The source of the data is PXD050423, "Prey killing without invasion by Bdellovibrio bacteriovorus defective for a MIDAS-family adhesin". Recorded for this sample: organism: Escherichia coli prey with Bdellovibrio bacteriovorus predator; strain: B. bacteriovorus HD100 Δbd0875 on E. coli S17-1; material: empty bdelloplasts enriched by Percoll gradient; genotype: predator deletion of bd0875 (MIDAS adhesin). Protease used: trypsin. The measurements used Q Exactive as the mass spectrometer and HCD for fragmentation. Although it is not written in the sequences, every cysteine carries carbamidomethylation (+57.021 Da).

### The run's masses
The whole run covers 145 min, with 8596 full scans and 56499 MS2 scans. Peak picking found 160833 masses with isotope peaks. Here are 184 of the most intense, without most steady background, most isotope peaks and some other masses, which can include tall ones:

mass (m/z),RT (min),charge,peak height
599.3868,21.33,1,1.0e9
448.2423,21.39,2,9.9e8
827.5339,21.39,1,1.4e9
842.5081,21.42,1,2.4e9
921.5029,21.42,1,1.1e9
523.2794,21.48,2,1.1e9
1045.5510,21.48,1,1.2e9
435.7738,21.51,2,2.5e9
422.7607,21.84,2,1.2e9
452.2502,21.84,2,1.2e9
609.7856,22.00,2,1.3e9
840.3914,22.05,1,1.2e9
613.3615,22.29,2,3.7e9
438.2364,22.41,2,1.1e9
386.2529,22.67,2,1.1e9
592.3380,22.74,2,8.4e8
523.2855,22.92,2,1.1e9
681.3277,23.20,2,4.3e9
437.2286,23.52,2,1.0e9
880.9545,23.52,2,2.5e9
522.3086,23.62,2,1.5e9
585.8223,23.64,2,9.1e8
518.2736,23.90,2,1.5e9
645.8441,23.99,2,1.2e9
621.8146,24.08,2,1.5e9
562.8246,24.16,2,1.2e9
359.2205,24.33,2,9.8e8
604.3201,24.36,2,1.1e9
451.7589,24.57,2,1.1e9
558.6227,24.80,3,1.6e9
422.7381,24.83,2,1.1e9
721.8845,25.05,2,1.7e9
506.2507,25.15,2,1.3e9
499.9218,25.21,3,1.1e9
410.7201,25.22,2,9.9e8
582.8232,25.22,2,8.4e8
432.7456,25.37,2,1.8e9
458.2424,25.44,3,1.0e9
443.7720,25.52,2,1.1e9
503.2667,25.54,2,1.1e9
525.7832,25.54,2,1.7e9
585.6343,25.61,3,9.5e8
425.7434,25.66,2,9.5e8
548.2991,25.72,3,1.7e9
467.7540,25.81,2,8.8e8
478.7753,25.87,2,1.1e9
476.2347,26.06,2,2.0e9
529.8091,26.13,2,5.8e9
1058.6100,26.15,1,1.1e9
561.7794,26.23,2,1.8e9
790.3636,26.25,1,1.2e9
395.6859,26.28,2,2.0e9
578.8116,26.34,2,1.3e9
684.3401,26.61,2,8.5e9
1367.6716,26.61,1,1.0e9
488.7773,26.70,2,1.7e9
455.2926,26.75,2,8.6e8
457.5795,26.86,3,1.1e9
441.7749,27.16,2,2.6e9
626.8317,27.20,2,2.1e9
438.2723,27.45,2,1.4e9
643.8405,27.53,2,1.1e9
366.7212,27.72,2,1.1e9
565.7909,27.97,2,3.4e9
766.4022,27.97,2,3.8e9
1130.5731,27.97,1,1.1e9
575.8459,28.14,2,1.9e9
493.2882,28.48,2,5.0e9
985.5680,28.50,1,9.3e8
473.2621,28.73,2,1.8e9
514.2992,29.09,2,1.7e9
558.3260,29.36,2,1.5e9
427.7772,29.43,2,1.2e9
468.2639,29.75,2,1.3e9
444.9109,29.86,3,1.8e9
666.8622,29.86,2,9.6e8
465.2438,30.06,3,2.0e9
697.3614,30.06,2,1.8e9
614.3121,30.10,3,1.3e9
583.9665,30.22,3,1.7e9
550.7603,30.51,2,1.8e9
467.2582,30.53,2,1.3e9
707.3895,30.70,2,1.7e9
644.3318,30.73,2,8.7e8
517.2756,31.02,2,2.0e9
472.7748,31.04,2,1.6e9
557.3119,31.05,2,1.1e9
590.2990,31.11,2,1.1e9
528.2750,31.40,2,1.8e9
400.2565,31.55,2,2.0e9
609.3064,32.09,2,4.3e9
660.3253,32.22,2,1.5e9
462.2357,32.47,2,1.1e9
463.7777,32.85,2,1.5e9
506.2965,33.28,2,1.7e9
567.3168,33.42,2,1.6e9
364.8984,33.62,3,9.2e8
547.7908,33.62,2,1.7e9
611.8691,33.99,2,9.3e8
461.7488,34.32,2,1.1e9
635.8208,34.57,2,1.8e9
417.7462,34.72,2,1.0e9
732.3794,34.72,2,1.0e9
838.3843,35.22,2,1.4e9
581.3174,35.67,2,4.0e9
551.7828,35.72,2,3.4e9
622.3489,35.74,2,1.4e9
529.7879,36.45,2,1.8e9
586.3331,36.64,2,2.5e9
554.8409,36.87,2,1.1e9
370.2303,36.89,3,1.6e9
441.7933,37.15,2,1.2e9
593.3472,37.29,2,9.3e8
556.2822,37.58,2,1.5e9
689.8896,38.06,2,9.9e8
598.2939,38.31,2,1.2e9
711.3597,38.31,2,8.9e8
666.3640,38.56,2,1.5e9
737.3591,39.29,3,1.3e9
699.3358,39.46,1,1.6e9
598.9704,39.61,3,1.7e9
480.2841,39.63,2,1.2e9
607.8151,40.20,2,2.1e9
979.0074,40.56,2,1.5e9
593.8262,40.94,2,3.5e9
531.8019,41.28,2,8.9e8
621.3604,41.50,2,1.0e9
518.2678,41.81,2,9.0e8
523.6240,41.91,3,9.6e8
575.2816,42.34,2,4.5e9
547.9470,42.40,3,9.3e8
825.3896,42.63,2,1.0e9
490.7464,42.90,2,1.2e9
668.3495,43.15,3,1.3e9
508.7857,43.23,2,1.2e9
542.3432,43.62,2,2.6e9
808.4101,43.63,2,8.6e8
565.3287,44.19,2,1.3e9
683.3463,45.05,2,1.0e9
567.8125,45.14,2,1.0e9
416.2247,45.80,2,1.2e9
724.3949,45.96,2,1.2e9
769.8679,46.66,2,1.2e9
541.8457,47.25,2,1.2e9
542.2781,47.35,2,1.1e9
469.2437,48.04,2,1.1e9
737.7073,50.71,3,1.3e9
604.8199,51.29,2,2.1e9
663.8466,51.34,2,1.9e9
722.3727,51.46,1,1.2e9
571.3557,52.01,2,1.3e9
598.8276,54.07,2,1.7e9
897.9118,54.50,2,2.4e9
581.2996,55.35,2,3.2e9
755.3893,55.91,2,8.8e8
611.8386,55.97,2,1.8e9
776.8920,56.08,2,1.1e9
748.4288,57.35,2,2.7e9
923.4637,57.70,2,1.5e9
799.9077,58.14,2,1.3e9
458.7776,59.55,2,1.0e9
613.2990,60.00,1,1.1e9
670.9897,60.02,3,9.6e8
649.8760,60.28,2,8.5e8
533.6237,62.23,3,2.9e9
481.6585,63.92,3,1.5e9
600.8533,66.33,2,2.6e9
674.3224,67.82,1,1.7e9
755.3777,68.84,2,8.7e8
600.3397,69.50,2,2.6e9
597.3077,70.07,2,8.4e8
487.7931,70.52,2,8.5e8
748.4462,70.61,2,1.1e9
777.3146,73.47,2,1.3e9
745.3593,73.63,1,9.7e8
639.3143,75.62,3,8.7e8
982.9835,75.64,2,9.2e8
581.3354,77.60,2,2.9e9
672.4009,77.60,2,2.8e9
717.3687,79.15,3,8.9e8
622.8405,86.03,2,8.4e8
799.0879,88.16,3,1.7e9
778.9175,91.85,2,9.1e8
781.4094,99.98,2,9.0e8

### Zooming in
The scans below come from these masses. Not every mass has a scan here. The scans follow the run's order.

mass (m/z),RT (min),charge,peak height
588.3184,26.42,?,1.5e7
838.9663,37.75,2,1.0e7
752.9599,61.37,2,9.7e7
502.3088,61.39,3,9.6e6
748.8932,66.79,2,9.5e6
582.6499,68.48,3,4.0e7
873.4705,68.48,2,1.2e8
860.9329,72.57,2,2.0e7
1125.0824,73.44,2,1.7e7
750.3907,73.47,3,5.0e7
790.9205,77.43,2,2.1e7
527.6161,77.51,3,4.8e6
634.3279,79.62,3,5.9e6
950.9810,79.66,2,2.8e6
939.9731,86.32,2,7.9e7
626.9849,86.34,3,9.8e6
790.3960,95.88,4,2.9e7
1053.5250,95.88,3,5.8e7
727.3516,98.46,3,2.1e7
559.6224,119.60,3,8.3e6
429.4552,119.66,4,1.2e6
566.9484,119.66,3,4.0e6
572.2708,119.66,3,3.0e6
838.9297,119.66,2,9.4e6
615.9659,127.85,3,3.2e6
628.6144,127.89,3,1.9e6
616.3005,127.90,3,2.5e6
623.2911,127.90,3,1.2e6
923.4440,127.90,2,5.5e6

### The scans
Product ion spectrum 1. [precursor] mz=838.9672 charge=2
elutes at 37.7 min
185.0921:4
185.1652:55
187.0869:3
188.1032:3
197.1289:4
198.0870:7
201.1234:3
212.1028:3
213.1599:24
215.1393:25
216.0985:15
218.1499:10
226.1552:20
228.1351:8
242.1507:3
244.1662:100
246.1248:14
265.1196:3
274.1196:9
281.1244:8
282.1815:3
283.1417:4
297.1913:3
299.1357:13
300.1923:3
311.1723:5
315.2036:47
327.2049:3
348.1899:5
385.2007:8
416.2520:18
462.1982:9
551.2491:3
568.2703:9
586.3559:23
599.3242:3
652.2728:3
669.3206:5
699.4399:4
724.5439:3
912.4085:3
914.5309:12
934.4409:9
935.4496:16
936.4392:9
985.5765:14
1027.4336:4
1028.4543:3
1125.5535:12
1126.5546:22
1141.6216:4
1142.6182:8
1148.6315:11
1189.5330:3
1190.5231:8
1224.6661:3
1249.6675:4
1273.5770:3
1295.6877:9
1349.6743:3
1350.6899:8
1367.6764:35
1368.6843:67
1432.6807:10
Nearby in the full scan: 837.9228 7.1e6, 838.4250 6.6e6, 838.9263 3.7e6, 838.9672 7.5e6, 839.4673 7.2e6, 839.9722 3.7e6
Interpretation: VINTTYASQIGLTPAK (prob. 0.99)
Marked peaks: 185.1652 = a2; 201.1234 = y2-NH3; 213.1599 = b2; 218.1499 = y2; 297.1913 = y3-H2O; 315.2036 = y3; 327.2049 = b3; 416.2520 = y4; 586.3559 = y6; 699.4399 = y7; 914.5309 = y9; 985.5765 = y10; 1148.6315 = y11

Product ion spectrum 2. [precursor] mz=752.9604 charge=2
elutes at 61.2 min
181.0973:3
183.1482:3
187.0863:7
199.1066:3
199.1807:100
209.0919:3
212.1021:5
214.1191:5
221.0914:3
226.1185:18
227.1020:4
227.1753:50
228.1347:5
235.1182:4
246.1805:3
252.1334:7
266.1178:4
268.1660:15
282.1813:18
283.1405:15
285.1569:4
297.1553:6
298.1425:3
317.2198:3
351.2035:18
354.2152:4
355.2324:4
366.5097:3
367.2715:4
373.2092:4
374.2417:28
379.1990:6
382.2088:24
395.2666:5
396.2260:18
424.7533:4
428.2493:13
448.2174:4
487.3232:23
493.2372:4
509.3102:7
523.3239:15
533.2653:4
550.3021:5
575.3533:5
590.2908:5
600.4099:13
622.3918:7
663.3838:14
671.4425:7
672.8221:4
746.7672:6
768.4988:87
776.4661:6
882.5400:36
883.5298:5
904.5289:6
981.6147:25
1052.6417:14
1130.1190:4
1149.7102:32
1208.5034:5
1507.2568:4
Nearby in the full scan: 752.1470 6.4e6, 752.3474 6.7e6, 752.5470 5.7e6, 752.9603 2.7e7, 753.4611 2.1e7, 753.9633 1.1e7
Interpretation: IIEPAVNPALIGAVK (prob. 0.99)
Marked peaks: 199.1066 = internal-EP-CO; 199.1807 = a2; 209.0919 = internal-EP-H2O; 212.1021 = internal-NP; 214.1191 = internal-VN; 227.1020 = internal-EP; 227.1753 = b2; 228.1347 = internal-GAV; 246.1805 = y2; 268.1660 = internal-PAV; 282.1813 = internal-PAL; 283.1405 = internal-NPA; 285.1569 = internal-AVN; 298.1425 = internal-EPA; 317.2198 = y3; 355.2324 = internal-ALIG; 374.2417 = y4; 382.2088 = internal-PAVN; 395.2666 = internal-PALI; 396.2260 = internal-NPAL; 487.3232 = y5; 523.3239 = internal-PALIGA; 550.3021 = internal-PAVNPA; 575.3533 = y12^2; 600.4099 = y6; 671.4425 = y7; 768.4988 = y8; 882.5400 = y9; 981.6147 = y10; 1052.6417 = y11; 1149.7102 = y12

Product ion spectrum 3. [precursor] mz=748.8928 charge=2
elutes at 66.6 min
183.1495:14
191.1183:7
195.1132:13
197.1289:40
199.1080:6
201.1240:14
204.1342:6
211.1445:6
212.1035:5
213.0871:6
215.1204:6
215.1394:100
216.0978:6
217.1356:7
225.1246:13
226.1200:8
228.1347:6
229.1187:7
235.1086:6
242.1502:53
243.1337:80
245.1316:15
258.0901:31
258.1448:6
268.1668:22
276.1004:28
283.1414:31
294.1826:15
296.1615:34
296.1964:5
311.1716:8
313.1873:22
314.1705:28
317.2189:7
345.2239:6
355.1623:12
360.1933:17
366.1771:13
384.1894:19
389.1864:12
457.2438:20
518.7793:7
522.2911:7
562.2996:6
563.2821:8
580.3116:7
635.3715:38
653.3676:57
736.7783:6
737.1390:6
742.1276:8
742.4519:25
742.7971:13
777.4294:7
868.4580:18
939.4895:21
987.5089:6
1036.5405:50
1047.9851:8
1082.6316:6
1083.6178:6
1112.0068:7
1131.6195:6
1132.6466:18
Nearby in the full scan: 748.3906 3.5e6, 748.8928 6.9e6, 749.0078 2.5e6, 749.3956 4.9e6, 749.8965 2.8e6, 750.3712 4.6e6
Interpretation: EIAFPANTPVYFK (prob. 0.99)
Marked peaks: 197.1289 = internal-PV; 199.1080 = internal-TP; 215.1394 = a2; 216.0978 = internal-NT; 225.1246 = b2-H2O; 243.1337 = b2; 283.1414 = internal-PAN; 294.1826 = y2; 296.1615 = b3-H2O; 314.1705 = b3; 360.1933 = internal-PVY; 384.1894 = internal-PANT; 457.2438 = y3; 518.7793 = y9^2; 580.3116 = internal-PANTPV; 653.3676 = y5; 868.4580 = y7; 939.4895 = y8; 1036.5405 = y9

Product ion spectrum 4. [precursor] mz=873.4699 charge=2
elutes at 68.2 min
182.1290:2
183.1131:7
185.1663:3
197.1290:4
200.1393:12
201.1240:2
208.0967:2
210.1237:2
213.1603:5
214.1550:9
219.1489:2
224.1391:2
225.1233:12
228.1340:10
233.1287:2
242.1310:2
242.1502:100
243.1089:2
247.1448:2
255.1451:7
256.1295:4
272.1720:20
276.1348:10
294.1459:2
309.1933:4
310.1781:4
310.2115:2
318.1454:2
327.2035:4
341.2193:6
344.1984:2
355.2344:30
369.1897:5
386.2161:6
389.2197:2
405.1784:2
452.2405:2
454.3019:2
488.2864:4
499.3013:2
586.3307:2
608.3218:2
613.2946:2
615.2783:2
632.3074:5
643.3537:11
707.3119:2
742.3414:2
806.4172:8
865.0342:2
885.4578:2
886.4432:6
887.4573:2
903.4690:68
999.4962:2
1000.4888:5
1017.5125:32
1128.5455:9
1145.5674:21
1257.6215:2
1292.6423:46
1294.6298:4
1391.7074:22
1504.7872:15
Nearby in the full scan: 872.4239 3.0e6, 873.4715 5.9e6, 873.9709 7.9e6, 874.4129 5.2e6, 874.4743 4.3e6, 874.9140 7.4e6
Interpretation: IQIVFQNPYGSLNPR (prob. 0.99)
Marked peaks: 183.1131 = internal-SL-H2O; 185.1663 = internal-IV-CO; 200.1393 = internal-LN-CO; 201.1240 = internal-SL; 213.1603 = internal-IV; 214.1550 = a2; 219.1489 = internal-VF-CO; 224.1391 = b2-H2O; 225.1233 = b2-NH3; 228.1340 = internal-LN; 242.1502 = b2; 243.1089 = internal-QN; 247.1448 = internal-VF; 255.1451 = y2-NH3; 272.1720 = y2; 276.1348 = internal-FQ; 318.1454 = internal-PYG; 341.2193 = internal-QIV; 355.2344 = b3; 369.1897 = y3-NH3; 386.2161 = y3; 405.1784 = internal-PYGS; 452.2405 = y8^2; 454.3019 = b4; 488.2864 = internal-QIVF; 499.3013 = y4; 586.3307 = y5; 632.3074 = internal-PYGSLN; 643.3537 = y6; 806.4172 = y7; 885.4578 = y8-H2O; 886.4432 = y8-NH3; 903.4690 = y8; 999.4962 = y9-H2O; 1000.4888 = y9-NH3; 1017.5125 = y9; 1128.5455 = y10-NH3; 1145.5674 = y10; 1292.6423 = y11; 1391.7074 = y12; 1504.7872 = y13

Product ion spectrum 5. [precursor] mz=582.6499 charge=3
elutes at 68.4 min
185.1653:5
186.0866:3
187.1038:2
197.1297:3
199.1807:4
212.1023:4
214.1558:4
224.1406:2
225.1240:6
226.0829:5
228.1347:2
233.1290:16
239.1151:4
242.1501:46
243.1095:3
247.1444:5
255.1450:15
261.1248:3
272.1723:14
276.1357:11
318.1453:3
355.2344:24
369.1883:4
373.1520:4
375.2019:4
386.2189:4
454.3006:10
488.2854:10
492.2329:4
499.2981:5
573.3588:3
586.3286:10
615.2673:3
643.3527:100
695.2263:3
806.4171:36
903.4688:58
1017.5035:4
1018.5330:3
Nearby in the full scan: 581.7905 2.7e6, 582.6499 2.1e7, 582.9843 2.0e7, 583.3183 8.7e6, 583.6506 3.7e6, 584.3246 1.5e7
Same neutral mass as scan 4, in a different charge state and at about the same time. Shared peaks include scan 4's y2, y3, y4, y5, y6, y7, y8 and y9.
Interpretation: IQIVFQNPYGSLNPR (prob. 0.99)
Marked peaks: 212.1023 = internal-NP; 214.1558 = a2; 224.1406 = b2-H2O; 225.1240 = b2-NH3; 228.1347 = internal-LN; 233.1290 = internal-PY-CO; 242.1501 = b2; 243.1095 = internal-QN; 247.1444 = internal-VF; 255.1450 = y2-NH3; 261.1248 = internal-PY; 272.1723 = y2; 276.1357 = internal-FQ; 318.1453 = internal-PYG; 355.2344 = b3; 369.1883 = y3-NH3; 375.2019 = internal-VFQ; 386.2189 = y3; 454.3006 = b4; 488.2854 = internal-QIVF; 499.2981 = y4; 586.3286 = y5; 643.3527 = y6; 806.4171 = y7; 903.4688 = y8; 1017.5035 = y9

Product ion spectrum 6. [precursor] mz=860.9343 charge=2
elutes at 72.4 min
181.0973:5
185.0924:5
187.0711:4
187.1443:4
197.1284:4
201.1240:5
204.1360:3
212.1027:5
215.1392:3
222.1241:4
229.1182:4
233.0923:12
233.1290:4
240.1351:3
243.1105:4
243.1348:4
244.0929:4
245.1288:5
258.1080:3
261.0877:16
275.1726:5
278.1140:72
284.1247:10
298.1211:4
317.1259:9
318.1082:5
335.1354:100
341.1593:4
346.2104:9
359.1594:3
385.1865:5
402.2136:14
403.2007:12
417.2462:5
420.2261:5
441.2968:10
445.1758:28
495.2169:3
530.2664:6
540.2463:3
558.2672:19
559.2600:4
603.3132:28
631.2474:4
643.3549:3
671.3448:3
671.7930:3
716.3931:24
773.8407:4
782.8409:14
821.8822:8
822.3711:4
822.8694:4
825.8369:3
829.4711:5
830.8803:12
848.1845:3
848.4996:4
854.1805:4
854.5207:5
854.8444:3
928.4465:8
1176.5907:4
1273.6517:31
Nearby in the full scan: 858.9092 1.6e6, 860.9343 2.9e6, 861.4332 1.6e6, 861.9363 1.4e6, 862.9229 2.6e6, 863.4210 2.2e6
Interpretation: YNGIPSMEILGEAAAGK (prob. 0.99)
Marked peaks: 185.0924 = internal-PS; 187.0711 = internal-GE; 204.1360 = y2; 215.1392 = internal-EI-CO; 243.1348 = internal-EI; 258.1080 = internal-GEA; 261.0877 = b2-NH3; 275.1726 = y3; 278.1140 = b2; 317.1259 = b3-H2O; 318.1082 = b3-NH3; 335.1354 = b3; 346.2104 = y4; 417.2462 = y5; 445.1758 = internal-PSME; 603.3132 = y7; 671.3448 = internal-PSMEIL; 716.3931 = y8; 829.4711 = y9; 1176.5907 = y12; 1273.6517 = y13

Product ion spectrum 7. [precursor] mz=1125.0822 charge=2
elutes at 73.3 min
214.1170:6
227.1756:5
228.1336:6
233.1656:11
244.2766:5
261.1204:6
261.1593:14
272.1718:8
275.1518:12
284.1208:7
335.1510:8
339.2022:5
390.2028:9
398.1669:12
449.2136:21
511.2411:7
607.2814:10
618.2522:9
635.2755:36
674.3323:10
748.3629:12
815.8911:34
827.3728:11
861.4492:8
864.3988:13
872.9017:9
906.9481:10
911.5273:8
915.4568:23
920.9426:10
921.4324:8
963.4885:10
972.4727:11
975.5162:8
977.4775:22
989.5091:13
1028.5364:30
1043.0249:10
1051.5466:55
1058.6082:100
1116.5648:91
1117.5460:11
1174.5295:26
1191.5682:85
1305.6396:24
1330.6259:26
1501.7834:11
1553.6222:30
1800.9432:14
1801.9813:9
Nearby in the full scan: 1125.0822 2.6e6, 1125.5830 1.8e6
Interpretation: RYEGEIIQSDRPGENILLF (prob. 0.99)
Marked peaks: 227.1756 = internal-II; 228.1336 = internal-NI; 261.1593 = y2-H2O; 284.1208 = internal-PGE; 398.1669 = internal-PGEN; 449.2136 = b3; 607.2814 = a5; 618.2522 = b5-NH3; 635.2755 = b5; 674.3323 = b11^2; 748.3629 = b6; 815.8911 = b14^2; 861.4492 = b7; 864.3988 = b15-NH3^2; 872.9017 = b15^2; 920.9426 = b16-NH3^2; 972.4727 = b8-NH3; 977.4775 = b17-NH3^2; 989.5091 = b8; 1058.6082 = y9; 1116.5648 = p-NH3^2; 1174.5295 = b10-NH3; 1191.5682 = b10; 1330.6259 = b11-NH3; 1501.7834 = y13; 1800.9432 = y16

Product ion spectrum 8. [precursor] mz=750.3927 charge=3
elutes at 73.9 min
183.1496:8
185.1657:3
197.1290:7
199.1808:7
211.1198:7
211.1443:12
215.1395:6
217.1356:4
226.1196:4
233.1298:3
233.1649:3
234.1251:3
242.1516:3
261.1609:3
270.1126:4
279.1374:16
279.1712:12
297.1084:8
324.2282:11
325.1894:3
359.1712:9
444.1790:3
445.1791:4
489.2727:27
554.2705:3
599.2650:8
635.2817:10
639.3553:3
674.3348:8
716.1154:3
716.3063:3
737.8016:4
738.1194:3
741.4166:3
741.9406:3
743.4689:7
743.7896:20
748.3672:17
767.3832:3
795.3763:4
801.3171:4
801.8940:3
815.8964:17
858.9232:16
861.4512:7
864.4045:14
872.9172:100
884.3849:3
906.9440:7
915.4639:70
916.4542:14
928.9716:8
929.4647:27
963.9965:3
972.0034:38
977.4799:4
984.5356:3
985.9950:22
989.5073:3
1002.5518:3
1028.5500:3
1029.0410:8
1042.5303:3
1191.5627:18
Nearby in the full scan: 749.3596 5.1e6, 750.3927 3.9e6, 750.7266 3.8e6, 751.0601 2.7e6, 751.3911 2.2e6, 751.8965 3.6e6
The same neutral mass as scan 7, in a different charge state. The peaks in common include that scan's b5, b6, b7, b8, b10, b11^2, b14^2 and b15^2.
Interpretation: RYEGEIIQSDRPGENILLF (prob. 0.99)
Marked peaks: 261.1609 = y2-H2O; 279.1712 = y2; 359.1712 = internal-SDR; 635.2817 = b5; 674.3348 = b11^2; 748.3672 = b6; 815.8964 = b14^2; 861.4512 = b7; 864.4045 = b15-NH3^2; 872.9172 = b15^2; 929.4647 = b16^2; 977.4799 = b17-NH3^2; 985.9950 = b17^2; 989.5073 = b8; 1042.5303 = b18^2; 1191.5627 = b10

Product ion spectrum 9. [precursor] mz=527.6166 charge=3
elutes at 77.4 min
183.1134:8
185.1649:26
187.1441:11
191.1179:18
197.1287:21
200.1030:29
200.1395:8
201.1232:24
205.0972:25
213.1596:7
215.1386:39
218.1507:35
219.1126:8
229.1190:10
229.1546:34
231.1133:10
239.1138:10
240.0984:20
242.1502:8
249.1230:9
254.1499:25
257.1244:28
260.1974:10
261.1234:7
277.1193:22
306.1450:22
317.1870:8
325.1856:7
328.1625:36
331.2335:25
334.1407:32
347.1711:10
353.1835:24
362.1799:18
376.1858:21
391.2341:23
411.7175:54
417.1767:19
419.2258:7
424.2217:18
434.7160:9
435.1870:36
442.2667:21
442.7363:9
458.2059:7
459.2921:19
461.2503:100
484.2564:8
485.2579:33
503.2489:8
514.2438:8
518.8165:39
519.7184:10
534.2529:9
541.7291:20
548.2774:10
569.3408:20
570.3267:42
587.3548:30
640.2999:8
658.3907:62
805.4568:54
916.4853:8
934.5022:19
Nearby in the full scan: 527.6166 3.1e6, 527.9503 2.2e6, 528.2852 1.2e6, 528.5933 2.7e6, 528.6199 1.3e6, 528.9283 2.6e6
Interpretation: LTGFEVEFAQQLAK (prob. 0.99)
Marked peaks: 187.1441 = a2; 197.1287 = b2-H2O; 200.1395 = y2-H2O; 201.1232 = y2-NH3; 215.1386 = b2; 218.1507 = y2; 254.1499 = b3-H2O; 306.1450 = internal-TGF; 328.1625 = internal-AQQ; 331.2335 = y3; 334.1407 = internal-GFE; 347.1711 = internal-FAQ; 376.1858 = internal-FEV; 391.2341 = a4; 419.2258 = b4; 435.1870 = internal-TGFE; 442.2667 = y4-NH3; 459.2921 = y4; 548.2774 = b5; 570.3267 = y5-NH3; 587.3548 = y5; 658.3907 = y6; 805.4568 = y7; 916.4853 = y8-H2O; 934.5022 = y8

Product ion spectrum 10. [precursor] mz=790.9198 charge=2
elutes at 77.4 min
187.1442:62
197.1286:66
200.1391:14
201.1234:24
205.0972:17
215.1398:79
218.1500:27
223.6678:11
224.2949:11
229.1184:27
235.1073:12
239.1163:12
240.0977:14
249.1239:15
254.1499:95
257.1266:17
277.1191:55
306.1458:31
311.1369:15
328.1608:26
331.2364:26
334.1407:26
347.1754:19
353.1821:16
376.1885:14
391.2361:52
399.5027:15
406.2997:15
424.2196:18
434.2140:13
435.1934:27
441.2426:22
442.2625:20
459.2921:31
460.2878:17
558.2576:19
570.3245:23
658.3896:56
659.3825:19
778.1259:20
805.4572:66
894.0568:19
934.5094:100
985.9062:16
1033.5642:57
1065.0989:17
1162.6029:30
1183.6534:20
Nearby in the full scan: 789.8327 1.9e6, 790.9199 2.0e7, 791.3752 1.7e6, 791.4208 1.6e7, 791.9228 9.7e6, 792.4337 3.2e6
Same neutral mass as scan 9, at another charge and at about the same time. Recurring here: scan 9's b2, y2, y3, y4, y6, y7 and y8.
Interpretation: LTGFEVEFAQQLAK (prob. 0.99)
Marked peaks: 187.1442 = a2; 197.1286 = b2-H2O; 200.1391 = y2-H2O; 201.1234 = y2-NH3; 205.0972 = internal-GF; 215.1398 = b2; 218.1500 = y2; 229.1184 = internal-EV; 249.1239 = internal-FE-CO; 254.1499 = b3-H2O; 257.1266 = internal-QQ; 277.1191 = internal-FE; 306.1458 = internal-TGF; 328.1608 = internal-AQQ; 331.2364 = y3; 334.1407 = internal-GFE; 376.1885 = internal-FEV; 441.2426 = internal-AQQL; 442.2625 = y4-NH3; 459.2921 = y4; 570.3245 = y5-NH3; 658.3896 = y6; 805.4572 = y7; 934.5094 = y8; 1033.5642 = y9; 1162.6029 = y10

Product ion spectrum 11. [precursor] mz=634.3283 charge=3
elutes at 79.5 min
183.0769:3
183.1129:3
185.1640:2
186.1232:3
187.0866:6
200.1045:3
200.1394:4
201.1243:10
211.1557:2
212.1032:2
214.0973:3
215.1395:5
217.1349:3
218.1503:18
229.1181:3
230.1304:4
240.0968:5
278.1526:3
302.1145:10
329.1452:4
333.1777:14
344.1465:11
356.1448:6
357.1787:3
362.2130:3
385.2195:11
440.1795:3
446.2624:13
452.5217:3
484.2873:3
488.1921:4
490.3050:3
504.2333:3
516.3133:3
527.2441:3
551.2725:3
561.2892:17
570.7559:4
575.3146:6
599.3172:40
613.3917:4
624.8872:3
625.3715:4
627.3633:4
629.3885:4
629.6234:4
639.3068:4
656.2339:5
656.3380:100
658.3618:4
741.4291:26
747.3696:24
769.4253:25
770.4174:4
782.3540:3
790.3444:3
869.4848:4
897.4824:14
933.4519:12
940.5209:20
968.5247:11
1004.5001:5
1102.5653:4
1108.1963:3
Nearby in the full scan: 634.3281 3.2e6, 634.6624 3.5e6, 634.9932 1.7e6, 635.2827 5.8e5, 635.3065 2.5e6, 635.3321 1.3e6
Interpretation: RVEVDGIQAWWDLDAK (prob. 0.90)
Marked peaks: 200.1045 = internal-QA; 200.1394 = y2-H2O; 201.1243 = y2-NH3; 218.1503 = y2; 229.1181 = internal-VE; 302.1145 = internal-WD; 333.1777 = y3; 344.1465 = internal-EVD; 385.2195 = b3; 446.2624 = y4; 484.2873 = b4; 488.1921 = internal-WWD; 561.2892 = y5; 599.3172 = b5; 639.3068 = b6-NH3; 656.3380 = b6; 741.4291 = a7; 747.3696 = y6; 769.4253 = b7; 869.4848 = a8; 897.4824 = b8; 933.4519 = y7; 940.5209 = a9; 968.5247 = b9

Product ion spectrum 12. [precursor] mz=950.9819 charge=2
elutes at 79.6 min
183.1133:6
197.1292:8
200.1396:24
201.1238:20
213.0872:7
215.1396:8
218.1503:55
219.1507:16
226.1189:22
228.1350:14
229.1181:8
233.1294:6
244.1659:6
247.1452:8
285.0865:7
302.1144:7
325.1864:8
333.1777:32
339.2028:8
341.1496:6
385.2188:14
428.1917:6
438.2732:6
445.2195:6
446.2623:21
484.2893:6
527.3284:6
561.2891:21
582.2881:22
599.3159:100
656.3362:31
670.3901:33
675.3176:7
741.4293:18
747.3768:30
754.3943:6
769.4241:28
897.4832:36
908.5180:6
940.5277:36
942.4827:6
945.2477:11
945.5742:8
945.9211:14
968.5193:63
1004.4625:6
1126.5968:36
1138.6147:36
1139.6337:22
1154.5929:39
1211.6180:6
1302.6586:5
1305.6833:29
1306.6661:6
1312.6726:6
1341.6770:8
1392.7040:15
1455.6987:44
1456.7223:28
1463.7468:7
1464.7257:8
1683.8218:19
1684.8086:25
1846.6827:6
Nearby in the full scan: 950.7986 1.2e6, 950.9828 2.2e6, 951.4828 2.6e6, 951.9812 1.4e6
Same neutral mass as scan 11, at another charge and at about the same time. The peaks in common include scan 11's b7, b8, b9, y2, y3, y4, y5 and y6.
Interpretation: RVEVDGIQAWWDLDAK (prob. 0.99)
Marked peaks: 200.1396 = y2-H2O; 201.1238 = y2-NH3; 218.1503 = y2; 229.1181 = internal-VE; 302.1144 = internal-WD; 333.1777 = y3; 385.2188 = b3; 446.2623 = y4; 484.2893 = b4; 561.2891 = y5; 582.2881 = b5-NH3; 599.3159 = b5; 656.3362 = b6; 741.4293 = a7; 747.3768 = y6; 769.4241 = b7; 897.4832 = b8; 940.5277 = a9; 942.4827 = p-NH3^2; 968.5193 = b9; 1126.5968 = a10; 1154.5929 = b10; 1302.6586 = y11; 1455.6987 = b12; 1683.8218 = b14
Another precursor seems to contribute: LPQVASPLTFATEEEIR/2 at m/z 951.01, with 339.2028 = b3; 438.2732 = b4; 1392.7040 = y12; 1463.7468 = y13

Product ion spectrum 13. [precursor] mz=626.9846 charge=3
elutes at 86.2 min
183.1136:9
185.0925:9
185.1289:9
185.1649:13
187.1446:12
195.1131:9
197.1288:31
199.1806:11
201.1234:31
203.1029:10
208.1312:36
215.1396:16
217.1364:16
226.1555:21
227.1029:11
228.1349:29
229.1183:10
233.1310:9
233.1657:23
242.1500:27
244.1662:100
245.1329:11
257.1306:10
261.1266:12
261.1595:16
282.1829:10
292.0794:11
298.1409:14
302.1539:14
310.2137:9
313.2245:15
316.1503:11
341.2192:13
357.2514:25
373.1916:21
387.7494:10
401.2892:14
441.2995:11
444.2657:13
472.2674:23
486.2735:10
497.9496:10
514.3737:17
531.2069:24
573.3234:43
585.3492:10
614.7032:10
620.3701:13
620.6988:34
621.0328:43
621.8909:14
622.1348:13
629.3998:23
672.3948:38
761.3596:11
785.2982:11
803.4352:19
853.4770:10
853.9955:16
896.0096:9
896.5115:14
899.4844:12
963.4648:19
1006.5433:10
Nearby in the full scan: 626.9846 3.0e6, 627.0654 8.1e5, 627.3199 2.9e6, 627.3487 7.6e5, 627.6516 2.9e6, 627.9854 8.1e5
Interpretation: VAGLMITTECMVTDLPK (prob. 0.99)
Marked peaks: 226.1555 = y2-H2O; 228.1349 = b3; 242.1500 = internal-AGL; 244.1662 = y2; 298.1409 = internal-VTD-H2O; 302.1539 = internal-GLM; 313.2245 = a4; 316.1503 = internal-VTD; 341.2192 = b4; 357.2514 = y3; 373.1916 = internal-AGLM; 573.3234 = y5; 585.3492 = b6; 672.3948 = y6; 761.3596 = y13-NH3^2; 803.4352 = y7; 963.4648 = y8

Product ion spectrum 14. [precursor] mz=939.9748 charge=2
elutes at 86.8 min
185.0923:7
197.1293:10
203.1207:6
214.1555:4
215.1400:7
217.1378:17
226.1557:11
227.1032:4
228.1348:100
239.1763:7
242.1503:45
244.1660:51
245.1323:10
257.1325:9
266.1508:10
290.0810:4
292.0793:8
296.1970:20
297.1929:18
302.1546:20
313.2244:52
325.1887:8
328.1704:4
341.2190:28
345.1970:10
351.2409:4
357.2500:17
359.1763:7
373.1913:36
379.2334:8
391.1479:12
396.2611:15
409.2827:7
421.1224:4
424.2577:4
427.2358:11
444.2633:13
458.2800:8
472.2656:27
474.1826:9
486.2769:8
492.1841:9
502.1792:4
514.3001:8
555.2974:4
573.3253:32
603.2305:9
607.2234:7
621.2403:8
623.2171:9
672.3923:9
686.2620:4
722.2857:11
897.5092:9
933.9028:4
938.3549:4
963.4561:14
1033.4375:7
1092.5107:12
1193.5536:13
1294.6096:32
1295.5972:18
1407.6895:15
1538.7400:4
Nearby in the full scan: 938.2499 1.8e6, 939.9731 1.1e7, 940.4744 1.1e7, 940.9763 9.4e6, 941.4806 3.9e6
Same neutral mass as scan 13, at another charge. Recurring here: that scan's b3, b4, y2, y3, y5, y6 and y8.
Interpretation: VAGLMITTECMVTDLPK (prob. 0.99)
Marked peaks: 226.1557 = y2-H2O; 228.1348 = b3; 242.1503 = internal-AGL; 244.1660 = y2; 302.1546 = internal-GLM; 313.2244 = a4; 341.2190 = b4; 357.2500 = y3; 373.1913 = internal-AGLM; 391.1479 = internal-CMV; 421.1224 = internal-ECM; 444.2633 = a5; 472.2656 = b5; 573.3253 = y5; 672.3923 = y6; 963.4561 = y8; 1092.5107 = y9; 1193.5536 = y10; 1294.6096 = y11; 1407.6895 = b13; 1538.7400 = y13

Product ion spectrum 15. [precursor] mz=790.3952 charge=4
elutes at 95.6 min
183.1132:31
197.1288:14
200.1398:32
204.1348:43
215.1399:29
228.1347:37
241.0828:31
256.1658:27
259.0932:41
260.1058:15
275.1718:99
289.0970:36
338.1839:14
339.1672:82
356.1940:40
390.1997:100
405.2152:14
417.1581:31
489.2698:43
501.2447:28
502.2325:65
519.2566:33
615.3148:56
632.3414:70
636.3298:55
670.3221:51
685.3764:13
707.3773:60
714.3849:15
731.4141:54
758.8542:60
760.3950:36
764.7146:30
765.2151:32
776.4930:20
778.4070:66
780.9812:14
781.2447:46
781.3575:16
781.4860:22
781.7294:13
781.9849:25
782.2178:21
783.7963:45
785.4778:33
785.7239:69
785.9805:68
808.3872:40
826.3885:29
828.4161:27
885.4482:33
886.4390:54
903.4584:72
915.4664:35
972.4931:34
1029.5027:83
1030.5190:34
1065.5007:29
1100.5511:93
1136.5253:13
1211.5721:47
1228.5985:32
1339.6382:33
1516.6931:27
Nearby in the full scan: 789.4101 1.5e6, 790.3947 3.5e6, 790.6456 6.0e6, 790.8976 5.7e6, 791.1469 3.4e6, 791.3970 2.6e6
Interpretation: QVQYLVDGLEEIGVVCQQAGGHAAFVDAGK (prob. 0.99)
Marked peaks: 200.1398 = a2; 204.1348 = y2; 228.1347 = b2; 241.0828 = internal-EE-H2O; 256.1658 = internal-GVV; 259.0932 = internal-EE; 260.1058 = internal-VC; 275.1718 = y3; 289.0970 = internal-CQ; 338.1839 = b3-H2O; 339.1672 = b3-NH3; 356.1940 = b3; 390.1997 = y4; 405.2152 = internal-QYL; 417.1581 = internal-CQQ; 489.2698 = y5; 501.2447 = b4-H2O; 502.2325 = b4-NH3; 519.2566 = b4; 615.3148 = b5-NH3; 632.3414 = b5; 636.3298 = y6; 670.3221 = y14-NH3^2; 707.3773 = y7; 714.3849 = b6-NH3; 731.4141 = b6; 758.8542 = y15^2; 760.3950 = y8-H2O; 778.4070 = y8; 808.3872 = y16^2; 885.4482 = b8-H2O; 886.4390 = y18^2; 903.4584 = b8; 915.4664 = y9; 972.4931 = y10; 1029.5027 = y11; 1100.5511 = y12; 1211.5721 = y13-NH3; 1228.5985 = y13; 1339.6382 = y14-NH3; 1516.6931 = y15

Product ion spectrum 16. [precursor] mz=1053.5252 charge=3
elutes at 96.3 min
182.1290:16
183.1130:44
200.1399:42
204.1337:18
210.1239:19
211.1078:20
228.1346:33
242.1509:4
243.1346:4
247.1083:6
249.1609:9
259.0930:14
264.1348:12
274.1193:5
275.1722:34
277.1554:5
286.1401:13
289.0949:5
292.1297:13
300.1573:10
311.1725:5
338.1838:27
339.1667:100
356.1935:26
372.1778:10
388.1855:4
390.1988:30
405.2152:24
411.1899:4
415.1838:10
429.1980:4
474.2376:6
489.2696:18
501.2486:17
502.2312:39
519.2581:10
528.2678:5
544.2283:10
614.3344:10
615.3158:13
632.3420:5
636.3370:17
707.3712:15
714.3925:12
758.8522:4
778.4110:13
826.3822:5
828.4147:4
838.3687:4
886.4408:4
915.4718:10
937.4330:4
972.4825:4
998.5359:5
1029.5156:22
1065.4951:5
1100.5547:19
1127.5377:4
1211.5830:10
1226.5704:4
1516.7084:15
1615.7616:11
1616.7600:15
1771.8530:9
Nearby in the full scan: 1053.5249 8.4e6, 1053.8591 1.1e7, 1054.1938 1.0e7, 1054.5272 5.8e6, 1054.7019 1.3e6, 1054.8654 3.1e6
The same neutral mass as scan 15, in a different charge state. Shared peaks include that scan's y8, y9, y10, y11, y12, y15, y15^2 and y18^2.
Interpretation: QVQYLVDGLEEIGVVCQQAGGHAAFVDAGK (prob. 0.99)
Marked peaks: 200.1399 = a2; 204.1337 = y2; 210.1239 = b2-H2O; 211.1078 = b2-NH3; 228.1346 = b2; 243.1346 = internal-LE; 249.1609 = internal-YL-CO; 259.0930 = internal-EE; 264.1348 = internal-QY-CO; 275.1722 = y3; 277.1554 = internal-YL; 286.1401 = internal-DGL; 289.0949 = internal-CQ; 292.1297 = internal-QY; 300.1573 = internal-GLE; 338.1838 = b3-H2O; 339.1667 = b3-NH3; 356.1935 = b3; 372.1778 = internal-LEE; 390.1988 = y4; 405.2152 = internal-QYL; 415.1838 = internal-DGLE; 429.1980 = internal-GLEE; 489.2696 = y5; 501.2486 = b4-H2O; 502.2312 = b4-NH3; 519.2581 = b4; 614.3344 = b5-H2O; 615.3158 = b5-NH3; 632.3420 = b5; 636.3370 = y6; 707.3712 = y7; 714.3925 = b6-NH3; 758.8522 = y15^2; 778.4110 = y8; 886.4408 = y18^2; 915.4718 = y9; 972.4825 = y10; 998.5359 = b9-H2O; 1029.5156 = y11; 1100.5547 = y12; 1211.5830 = y13-NH3; 1516.7084 = y15; 1615.7616 = y16; 1616.7600 = y16 M+1; 1771.8530 = y18

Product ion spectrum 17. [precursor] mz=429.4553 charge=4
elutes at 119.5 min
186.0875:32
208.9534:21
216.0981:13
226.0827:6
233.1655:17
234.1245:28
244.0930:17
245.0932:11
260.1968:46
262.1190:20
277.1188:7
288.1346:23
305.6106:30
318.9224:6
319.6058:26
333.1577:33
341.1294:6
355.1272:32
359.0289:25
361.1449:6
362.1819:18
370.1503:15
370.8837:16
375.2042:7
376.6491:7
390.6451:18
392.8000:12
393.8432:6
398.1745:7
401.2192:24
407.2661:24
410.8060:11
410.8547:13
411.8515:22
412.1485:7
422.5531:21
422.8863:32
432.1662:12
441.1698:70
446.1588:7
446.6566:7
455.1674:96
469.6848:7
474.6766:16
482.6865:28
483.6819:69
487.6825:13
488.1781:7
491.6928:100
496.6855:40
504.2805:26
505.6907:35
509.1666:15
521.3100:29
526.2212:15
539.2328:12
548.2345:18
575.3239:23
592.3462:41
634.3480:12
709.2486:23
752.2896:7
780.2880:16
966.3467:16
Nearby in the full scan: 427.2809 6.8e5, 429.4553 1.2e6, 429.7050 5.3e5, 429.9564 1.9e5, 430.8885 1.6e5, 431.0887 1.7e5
Interpretation: NELNEAAETLANFLK and a calcium ion in place of two protons (+37.947 Da), position not fixed by the fragments (prob. 0.90)
Marked peaks: 216.0981 = a2; 226.0827 = b2-H2O; 244.0930 = b2; 260.1968 = y2; 407.2661 = y3; 504.2805 = y4-NH3; 521.3100 = y4; 575.3239 = y5-NH3; 592.3462 = y5; 709.2486 = b6; 752.2896 = a7; 780.2880 = b7

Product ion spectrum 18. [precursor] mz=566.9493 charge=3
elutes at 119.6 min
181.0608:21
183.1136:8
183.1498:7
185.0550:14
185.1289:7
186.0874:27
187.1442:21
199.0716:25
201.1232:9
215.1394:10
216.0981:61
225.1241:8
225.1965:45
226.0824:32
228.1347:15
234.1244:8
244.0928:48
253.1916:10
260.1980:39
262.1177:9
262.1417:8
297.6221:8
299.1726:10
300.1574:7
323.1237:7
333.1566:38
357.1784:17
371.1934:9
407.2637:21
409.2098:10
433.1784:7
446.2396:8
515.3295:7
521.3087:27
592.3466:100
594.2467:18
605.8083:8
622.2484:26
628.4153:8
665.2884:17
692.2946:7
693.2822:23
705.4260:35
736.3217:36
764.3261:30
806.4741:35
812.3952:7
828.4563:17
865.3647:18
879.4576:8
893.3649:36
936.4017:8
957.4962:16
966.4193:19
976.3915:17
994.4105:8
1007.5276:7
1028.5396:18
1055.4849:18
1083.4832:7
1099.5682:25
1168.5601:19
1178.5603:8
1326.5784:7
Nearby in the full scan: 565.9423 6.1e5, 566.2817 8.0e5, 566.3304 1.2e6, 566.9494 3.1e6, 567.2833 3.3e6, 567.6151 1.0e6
Against scan 17, the neutral mass is about 15.97 Da lighter. Recurring here: that scan's b2, y2, y3, y4 and y5.
Interpretation: NELNEAAETLANFLK plus a sodium ion in place of a proton (+21.982 Da), site not determined (prob. 0.90)
Marked peaks: 185.1289 = internal-LA; 186.0874 = internal-AN; 187.1442 = internal-TL-CO; 215.1394 = internal-TL; 216.0981 = a2; 226.0824 = b2-H2O; 228.1347 = internal-LN; 234.1244 = internal-NF-CO; 244.0928 = b2; 260.1980 = y2; 262.1177 = internal-NF; 299.1726 = internal-LAN; 333.1566 = internal-ANF; 357.1784 = b3; 407.2637 = y3; 446.2396 = internal-LANF; 521.3087 = y4; 592.3466 = y5; 605.8083 = y11-H2O^2; 705.4260 = y6; 806.4741 = y7; 865.3647 = a8; 893.3649 = b8; 957.4962 = y8; 966.4193 = a9; 976.3915 = b9-H2O; 994.4105 = b9; 1028.5396 = y9; 1099.5682 = y10

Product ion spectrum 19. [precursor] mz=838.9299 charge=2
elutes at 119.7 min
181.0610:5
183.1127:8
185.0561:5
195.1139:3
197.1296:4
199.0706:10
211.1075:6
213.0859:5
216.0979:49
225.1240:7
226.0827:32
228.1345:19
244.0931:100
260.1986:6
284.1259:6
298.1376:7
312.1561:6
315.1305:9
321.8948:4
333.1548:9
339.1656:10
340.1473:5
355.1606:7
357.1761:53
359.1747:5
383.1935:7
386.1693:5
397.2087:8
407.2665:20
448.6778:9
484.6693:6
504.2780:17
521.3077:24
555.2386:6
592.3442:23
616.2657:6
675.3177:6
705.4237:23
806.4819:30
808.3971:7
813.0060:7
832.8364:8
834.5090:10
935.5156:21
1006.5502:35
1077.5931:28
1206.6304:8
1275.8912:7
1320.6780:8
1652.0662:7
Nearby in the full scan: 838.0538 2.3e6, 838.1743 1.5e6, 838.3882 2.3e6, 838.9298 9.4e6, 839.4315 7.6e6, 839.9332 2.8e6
Relative to scan 18, this peptide measures about 21.98 Da lighter. The peaks in common include that scan's b2, b3, y2, y3, y4, y5, y6 and y7. Moved by the same mass: scan 18's y8 to 935.5156, y9 to 1006.5502, y10 to 1077.5931.
Interpretation: NELNEAAETLANFLK (prob. 0.99)
Marked peaks: 216.0979 = a2; 226.0827 = b2-H2O; 228.1345 = internal-LN; 244.0931 = b2; 260.1986 = y2; 315.1305 = internal-NEA; 333.1548 = internal-ANF; 339.1656 = b3-H2O; 340.1473 = b3-NH3; 357.1761 = b3; 386.1693 = internal-NEAA; 407.2665 = y3; 504.2780 = y4-NH3; 521.3077 = y4; 592.3442 = y5; 705.4237 = y6; 806.4819 = y7; 935.5156 = y8; 1006.5502 = y9; 1077.5931 = y10; 1206.6304 = y11; 1320.6780 = y12

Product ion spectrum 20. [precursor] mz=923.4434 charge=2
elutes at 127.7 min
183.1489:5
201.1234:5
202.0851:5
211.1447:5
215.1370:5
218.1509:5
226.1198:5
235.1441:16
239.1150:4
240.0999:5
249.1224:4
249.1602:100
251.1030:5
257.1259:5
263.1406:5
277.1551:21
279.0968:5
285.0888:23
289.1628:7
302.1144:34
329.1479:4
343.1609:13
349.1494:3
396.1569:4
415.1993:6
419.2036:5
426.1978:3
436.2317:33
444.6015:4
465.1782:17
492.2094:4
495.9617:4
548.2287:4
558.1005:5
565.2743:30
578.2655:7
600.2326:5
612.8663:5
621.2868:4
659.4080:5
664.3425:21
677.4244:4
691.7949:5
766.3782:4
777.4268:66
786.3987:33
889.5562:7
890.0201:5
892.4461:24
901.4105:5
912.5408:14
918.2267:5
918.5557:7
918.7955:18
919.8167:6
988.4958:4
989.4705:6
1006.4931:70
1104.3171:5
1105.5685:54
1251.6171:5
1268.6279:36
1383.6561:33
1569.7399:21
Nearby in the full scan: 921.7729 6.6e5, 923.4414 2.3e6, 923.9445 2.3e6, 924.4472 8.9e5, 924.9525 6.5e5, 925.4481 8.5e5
Interpretation: YIWDYVNDLVEFNR (prob. 0.99)
Marked peaks: 235.1441 = internal-YV-CO; 249.1602 = a2; 251.1030 = internal-DY-CO; 263.1406 = internal-YV; 277.1551 = b2; 279.0968 = internal-DY; 289.1628 = y2; 302.1144 = internal-WD; 329.1479 = internal-VND; 343.1609 = internal-NDL; 415.1993 = internal-IWD; 419.2036 = y3-NH3; 436.2317 = y3; 465.1782 = internal-WDY; 492.2094 = internal-DYVN; 565.2743 = y4; 578.2655 = b4; 664.3425 = y5; 777.4268 = y6; 892.4461 = y7; 988.4958 = y8-H2O; 989.4705 = y8-NH3; 1006.4931 = y8; 1105.5685 = y9; 1268.6279 = y10; 1383.6561 = y11; 1569.7399 = y12

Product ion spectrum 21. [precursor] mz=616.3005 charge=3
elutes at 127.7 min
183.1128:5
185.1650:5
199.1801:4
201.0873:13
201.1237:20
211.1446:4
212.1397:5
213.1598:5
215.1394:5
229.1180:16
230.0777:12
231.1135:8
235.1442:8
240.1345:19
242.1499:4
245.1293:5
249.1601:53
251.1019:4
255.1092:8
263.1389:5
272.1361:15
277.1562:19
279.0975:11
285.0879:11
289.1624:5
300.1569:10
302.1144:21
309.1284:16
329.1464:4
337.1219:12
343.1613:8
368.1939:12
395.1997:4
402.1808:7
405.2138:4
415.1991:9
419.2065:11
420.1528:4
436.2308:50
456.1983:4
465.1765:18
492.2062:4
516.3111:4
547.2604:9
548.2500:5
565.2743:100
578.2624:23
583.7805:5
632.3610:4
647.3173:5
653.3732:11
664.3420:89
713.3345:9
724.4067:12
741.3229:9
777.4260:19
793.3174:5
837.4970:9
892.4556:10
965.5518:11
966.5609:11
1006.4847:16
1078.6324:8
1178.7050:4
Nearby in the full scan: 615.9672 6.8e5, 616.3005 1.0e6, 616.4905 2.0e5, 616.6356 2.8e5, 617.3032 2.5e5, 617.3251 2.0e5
Interpretation: YIWDYVNDLVEFNR with an M+1 precursor (prob. 0.99)
Marked peaks: 185.1650 = internal-LV-CO; 201.1237 = internal-DL-CO; 213.1598 = internal-LV; 229.1180 = internal-DL; 230.0777 = internal-ND; 235.1442 = internal-YV-CO; 249.1601 = a2; 251.1019 = internal-DY-CO; 263.1389 = internal-YV; 272.1361 = y2-NH3; 277.1562 = b2; 279.0975 = internal-DY; 289.1624 = y2; 302.1144 = internal-WD; 329.1464 = internal-VND; 343.1613 = internal-NDL; 415.1991 = internal-IWD; 419.2065 = y3-NH3; 436.2308 = y3; 465.1765 = internal-WDY; 492.2062 = internal-DYVN; 547.2604 = y4-H2O; 548.2500 = y4-NH3; 565.2743 = y4; 578.2624 = b4; 647.3173 = y5-NH3; 664.3420 = y5; 713.3345 = a5; 741.3229 = b5; 777.4260 = y6; 892.4556 = y7

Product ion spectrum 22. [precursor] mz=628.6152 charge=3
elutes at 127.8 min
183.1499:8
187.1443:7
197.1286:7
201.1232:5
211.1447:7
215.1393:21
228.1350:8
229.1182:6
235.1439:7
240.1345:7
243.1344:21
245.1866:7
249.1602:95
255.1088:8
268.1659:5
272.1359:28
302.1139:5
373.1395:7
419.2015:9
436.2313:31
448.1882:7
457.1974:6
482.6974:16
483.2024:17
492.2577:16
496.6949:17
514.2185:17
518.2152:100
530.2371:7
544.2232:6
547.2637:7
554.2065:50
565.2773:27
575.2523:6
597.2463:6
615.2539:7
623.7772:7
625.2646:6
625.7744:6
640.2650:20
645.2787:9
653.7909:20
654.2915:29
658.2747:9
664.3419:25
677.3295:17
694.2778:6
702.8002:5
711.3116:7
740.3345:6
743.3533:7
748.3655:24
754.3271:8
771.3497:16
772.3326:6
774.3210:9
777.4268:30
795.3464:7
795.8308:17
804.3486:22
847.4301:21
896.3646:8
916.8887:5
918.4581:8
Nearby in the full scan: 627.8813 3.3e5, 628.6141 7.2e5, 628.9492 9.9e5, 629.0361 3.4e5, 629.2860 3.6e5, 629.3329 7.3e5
Compared with scan 20, this peptide measures about 37.95 Da heavier. Shared peaks include scan 20's y3, y4, y5 and y6.
Interpretation: YIWDYVNDLVEFNR and a calcium ion in place of two protons (+37.947 Da), position not fixed by the fragments (prob. 0.90)
Marked peaks: 249.1602 = a2; 272.1359 = y2-NH3; 419.2015 = y3-NH3; 436.2313 = y3; 457.1974 = y7-NH3^2; 514.2185 = y8-NH3^2; 547.2637 = y4-H2O; 565.2773 = y4; 645.2787 = y10-NH3^2; 653.7909 = y10^2; 654.2915 = y10^2 M+1; 664.3419 = y5; 702.8002 = y11-NH3^2; 711.3116 = y11^2; 777.4268 = y6; 795.3464 = y12-H2O^2; 795.8308 = y12-NH3^2; 804.3486 = y12^2

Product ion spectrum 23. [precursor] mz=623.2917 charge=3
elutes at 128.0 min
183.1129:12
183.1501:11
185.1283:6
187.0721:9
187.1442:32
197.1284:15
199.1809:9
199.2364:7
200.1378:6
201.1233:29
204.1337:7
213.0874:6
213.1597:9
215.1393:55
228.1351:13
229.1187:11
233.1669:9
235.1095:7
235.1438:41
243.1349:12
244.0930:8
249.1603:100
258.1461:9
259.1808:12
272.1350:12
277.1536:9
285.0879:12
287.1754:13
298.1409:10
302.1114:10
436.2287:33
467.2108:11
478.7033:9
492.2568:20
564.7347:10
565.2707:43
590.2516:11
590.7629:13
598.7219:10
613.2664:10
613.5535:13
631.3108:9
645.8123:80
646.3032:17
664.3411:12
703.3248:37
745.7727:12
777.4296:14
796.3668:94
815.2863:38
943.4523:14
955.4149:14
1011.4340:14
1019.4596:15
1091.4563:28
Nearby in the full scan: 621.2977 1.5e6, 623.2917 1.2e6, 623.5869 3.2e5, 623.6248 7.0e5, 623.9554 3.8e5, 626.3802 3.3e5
Compared with scan 20, the neutral mass is about 21.98 Da heavier. Shared peaks include that scan's b2, y3, y4, y5 and y6.
Interpretation: YIWDYVNDLVEFNR + a sodium ion in place of a proton (+21.982 Da) (site open) (prob. 0.90)
Marked peaks: 201.1233 = internal-VE-CO; 213.1597 = internal-LV; 229.1187 = internal-VE; 249.1603 = a2; 272.1350 = y2-NH3; 277.1536 = b2; 436.2287 = y3; 565.2707 = y4; 645.8123 = y10^2; 664.3411 = y5; 703.3248 = y11^2; 777.4296 = y6; 796.3668 = y12^2; 1011.4340 = y8-NH3; 1091.4563 = b8

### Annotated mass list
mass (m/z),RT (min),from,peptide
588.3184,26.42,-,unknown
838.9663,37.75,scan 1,VINTTYASQIGLTPAK
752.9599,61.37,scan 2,IIEPAVNPALIGAVK
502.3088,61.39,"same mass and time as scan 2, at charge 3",IIEPAVNPALIGAVK
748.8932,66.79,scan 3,EIAFPANTPVYFK
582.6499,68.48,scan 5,IQIVFQNPYGSLNPR
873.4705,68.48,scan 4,IQIVFQNPYGSLNPR
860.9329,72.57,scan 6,YNGIPSMEILGEAAAGK
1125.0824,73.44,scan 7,RYEGEIIQSDRPGENILLF
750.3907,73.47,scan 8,RYEGEIIQSDRPGENILLF
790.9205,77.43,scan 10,LTGFEVEFAQQLAK
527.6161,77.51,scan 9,LTGFEVEFAQQLAK
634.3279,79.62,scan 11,RVEVDGIQAWWDLDAK
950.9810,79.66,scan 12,RVEVDGIQAWWDLDAK
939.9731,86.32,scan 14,VAGLMITTECMVTDLPK
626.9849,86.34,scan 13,VAGLMITTECMVTDLPK
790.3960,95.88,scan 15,QVQYLVDGLEEIGVVCQQAGGHAAFVDAGK
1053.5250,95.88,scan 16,QVQYLVDGLEEIGVVCQQAGGHAAFVDAGK
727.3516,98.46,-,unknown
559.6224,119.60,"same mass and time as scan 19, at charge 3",NELNEAAETLANFLK
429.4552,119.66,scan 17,"NELNEAAETLANFLK plus a calcium ion in place of two protons (+37.947 Da), site not determined"
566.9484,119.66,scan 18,NELNEAAETLANFLK with a sodium ion in place of a proton (+21.982 Da); the site is not settled
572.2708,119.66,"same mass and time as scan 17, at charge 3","NELNEAAETLANFLK and a calcium ion in place of two protons (+37.947 Da), position not fixed by the fragments"
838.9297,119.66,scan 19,NELNEAAETLANFLK
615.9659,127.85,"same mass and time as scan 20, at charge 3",YIWDYVNDLVEFNR
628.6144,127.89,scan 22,"YIWDYVNDLVEFNR and a calcium ion in place of two protons (+37.947 Da), position not fixed by the fragments"
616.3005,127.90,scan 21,YIWDYVNDLVEFNR with an M+1 precursor
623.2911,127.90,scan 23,YIWDYVNDLVEFNR with a sodium ion in place of a proton (+21.982 Da); the site is not settled
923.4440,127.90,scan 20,YIWDYVNDLVEFNR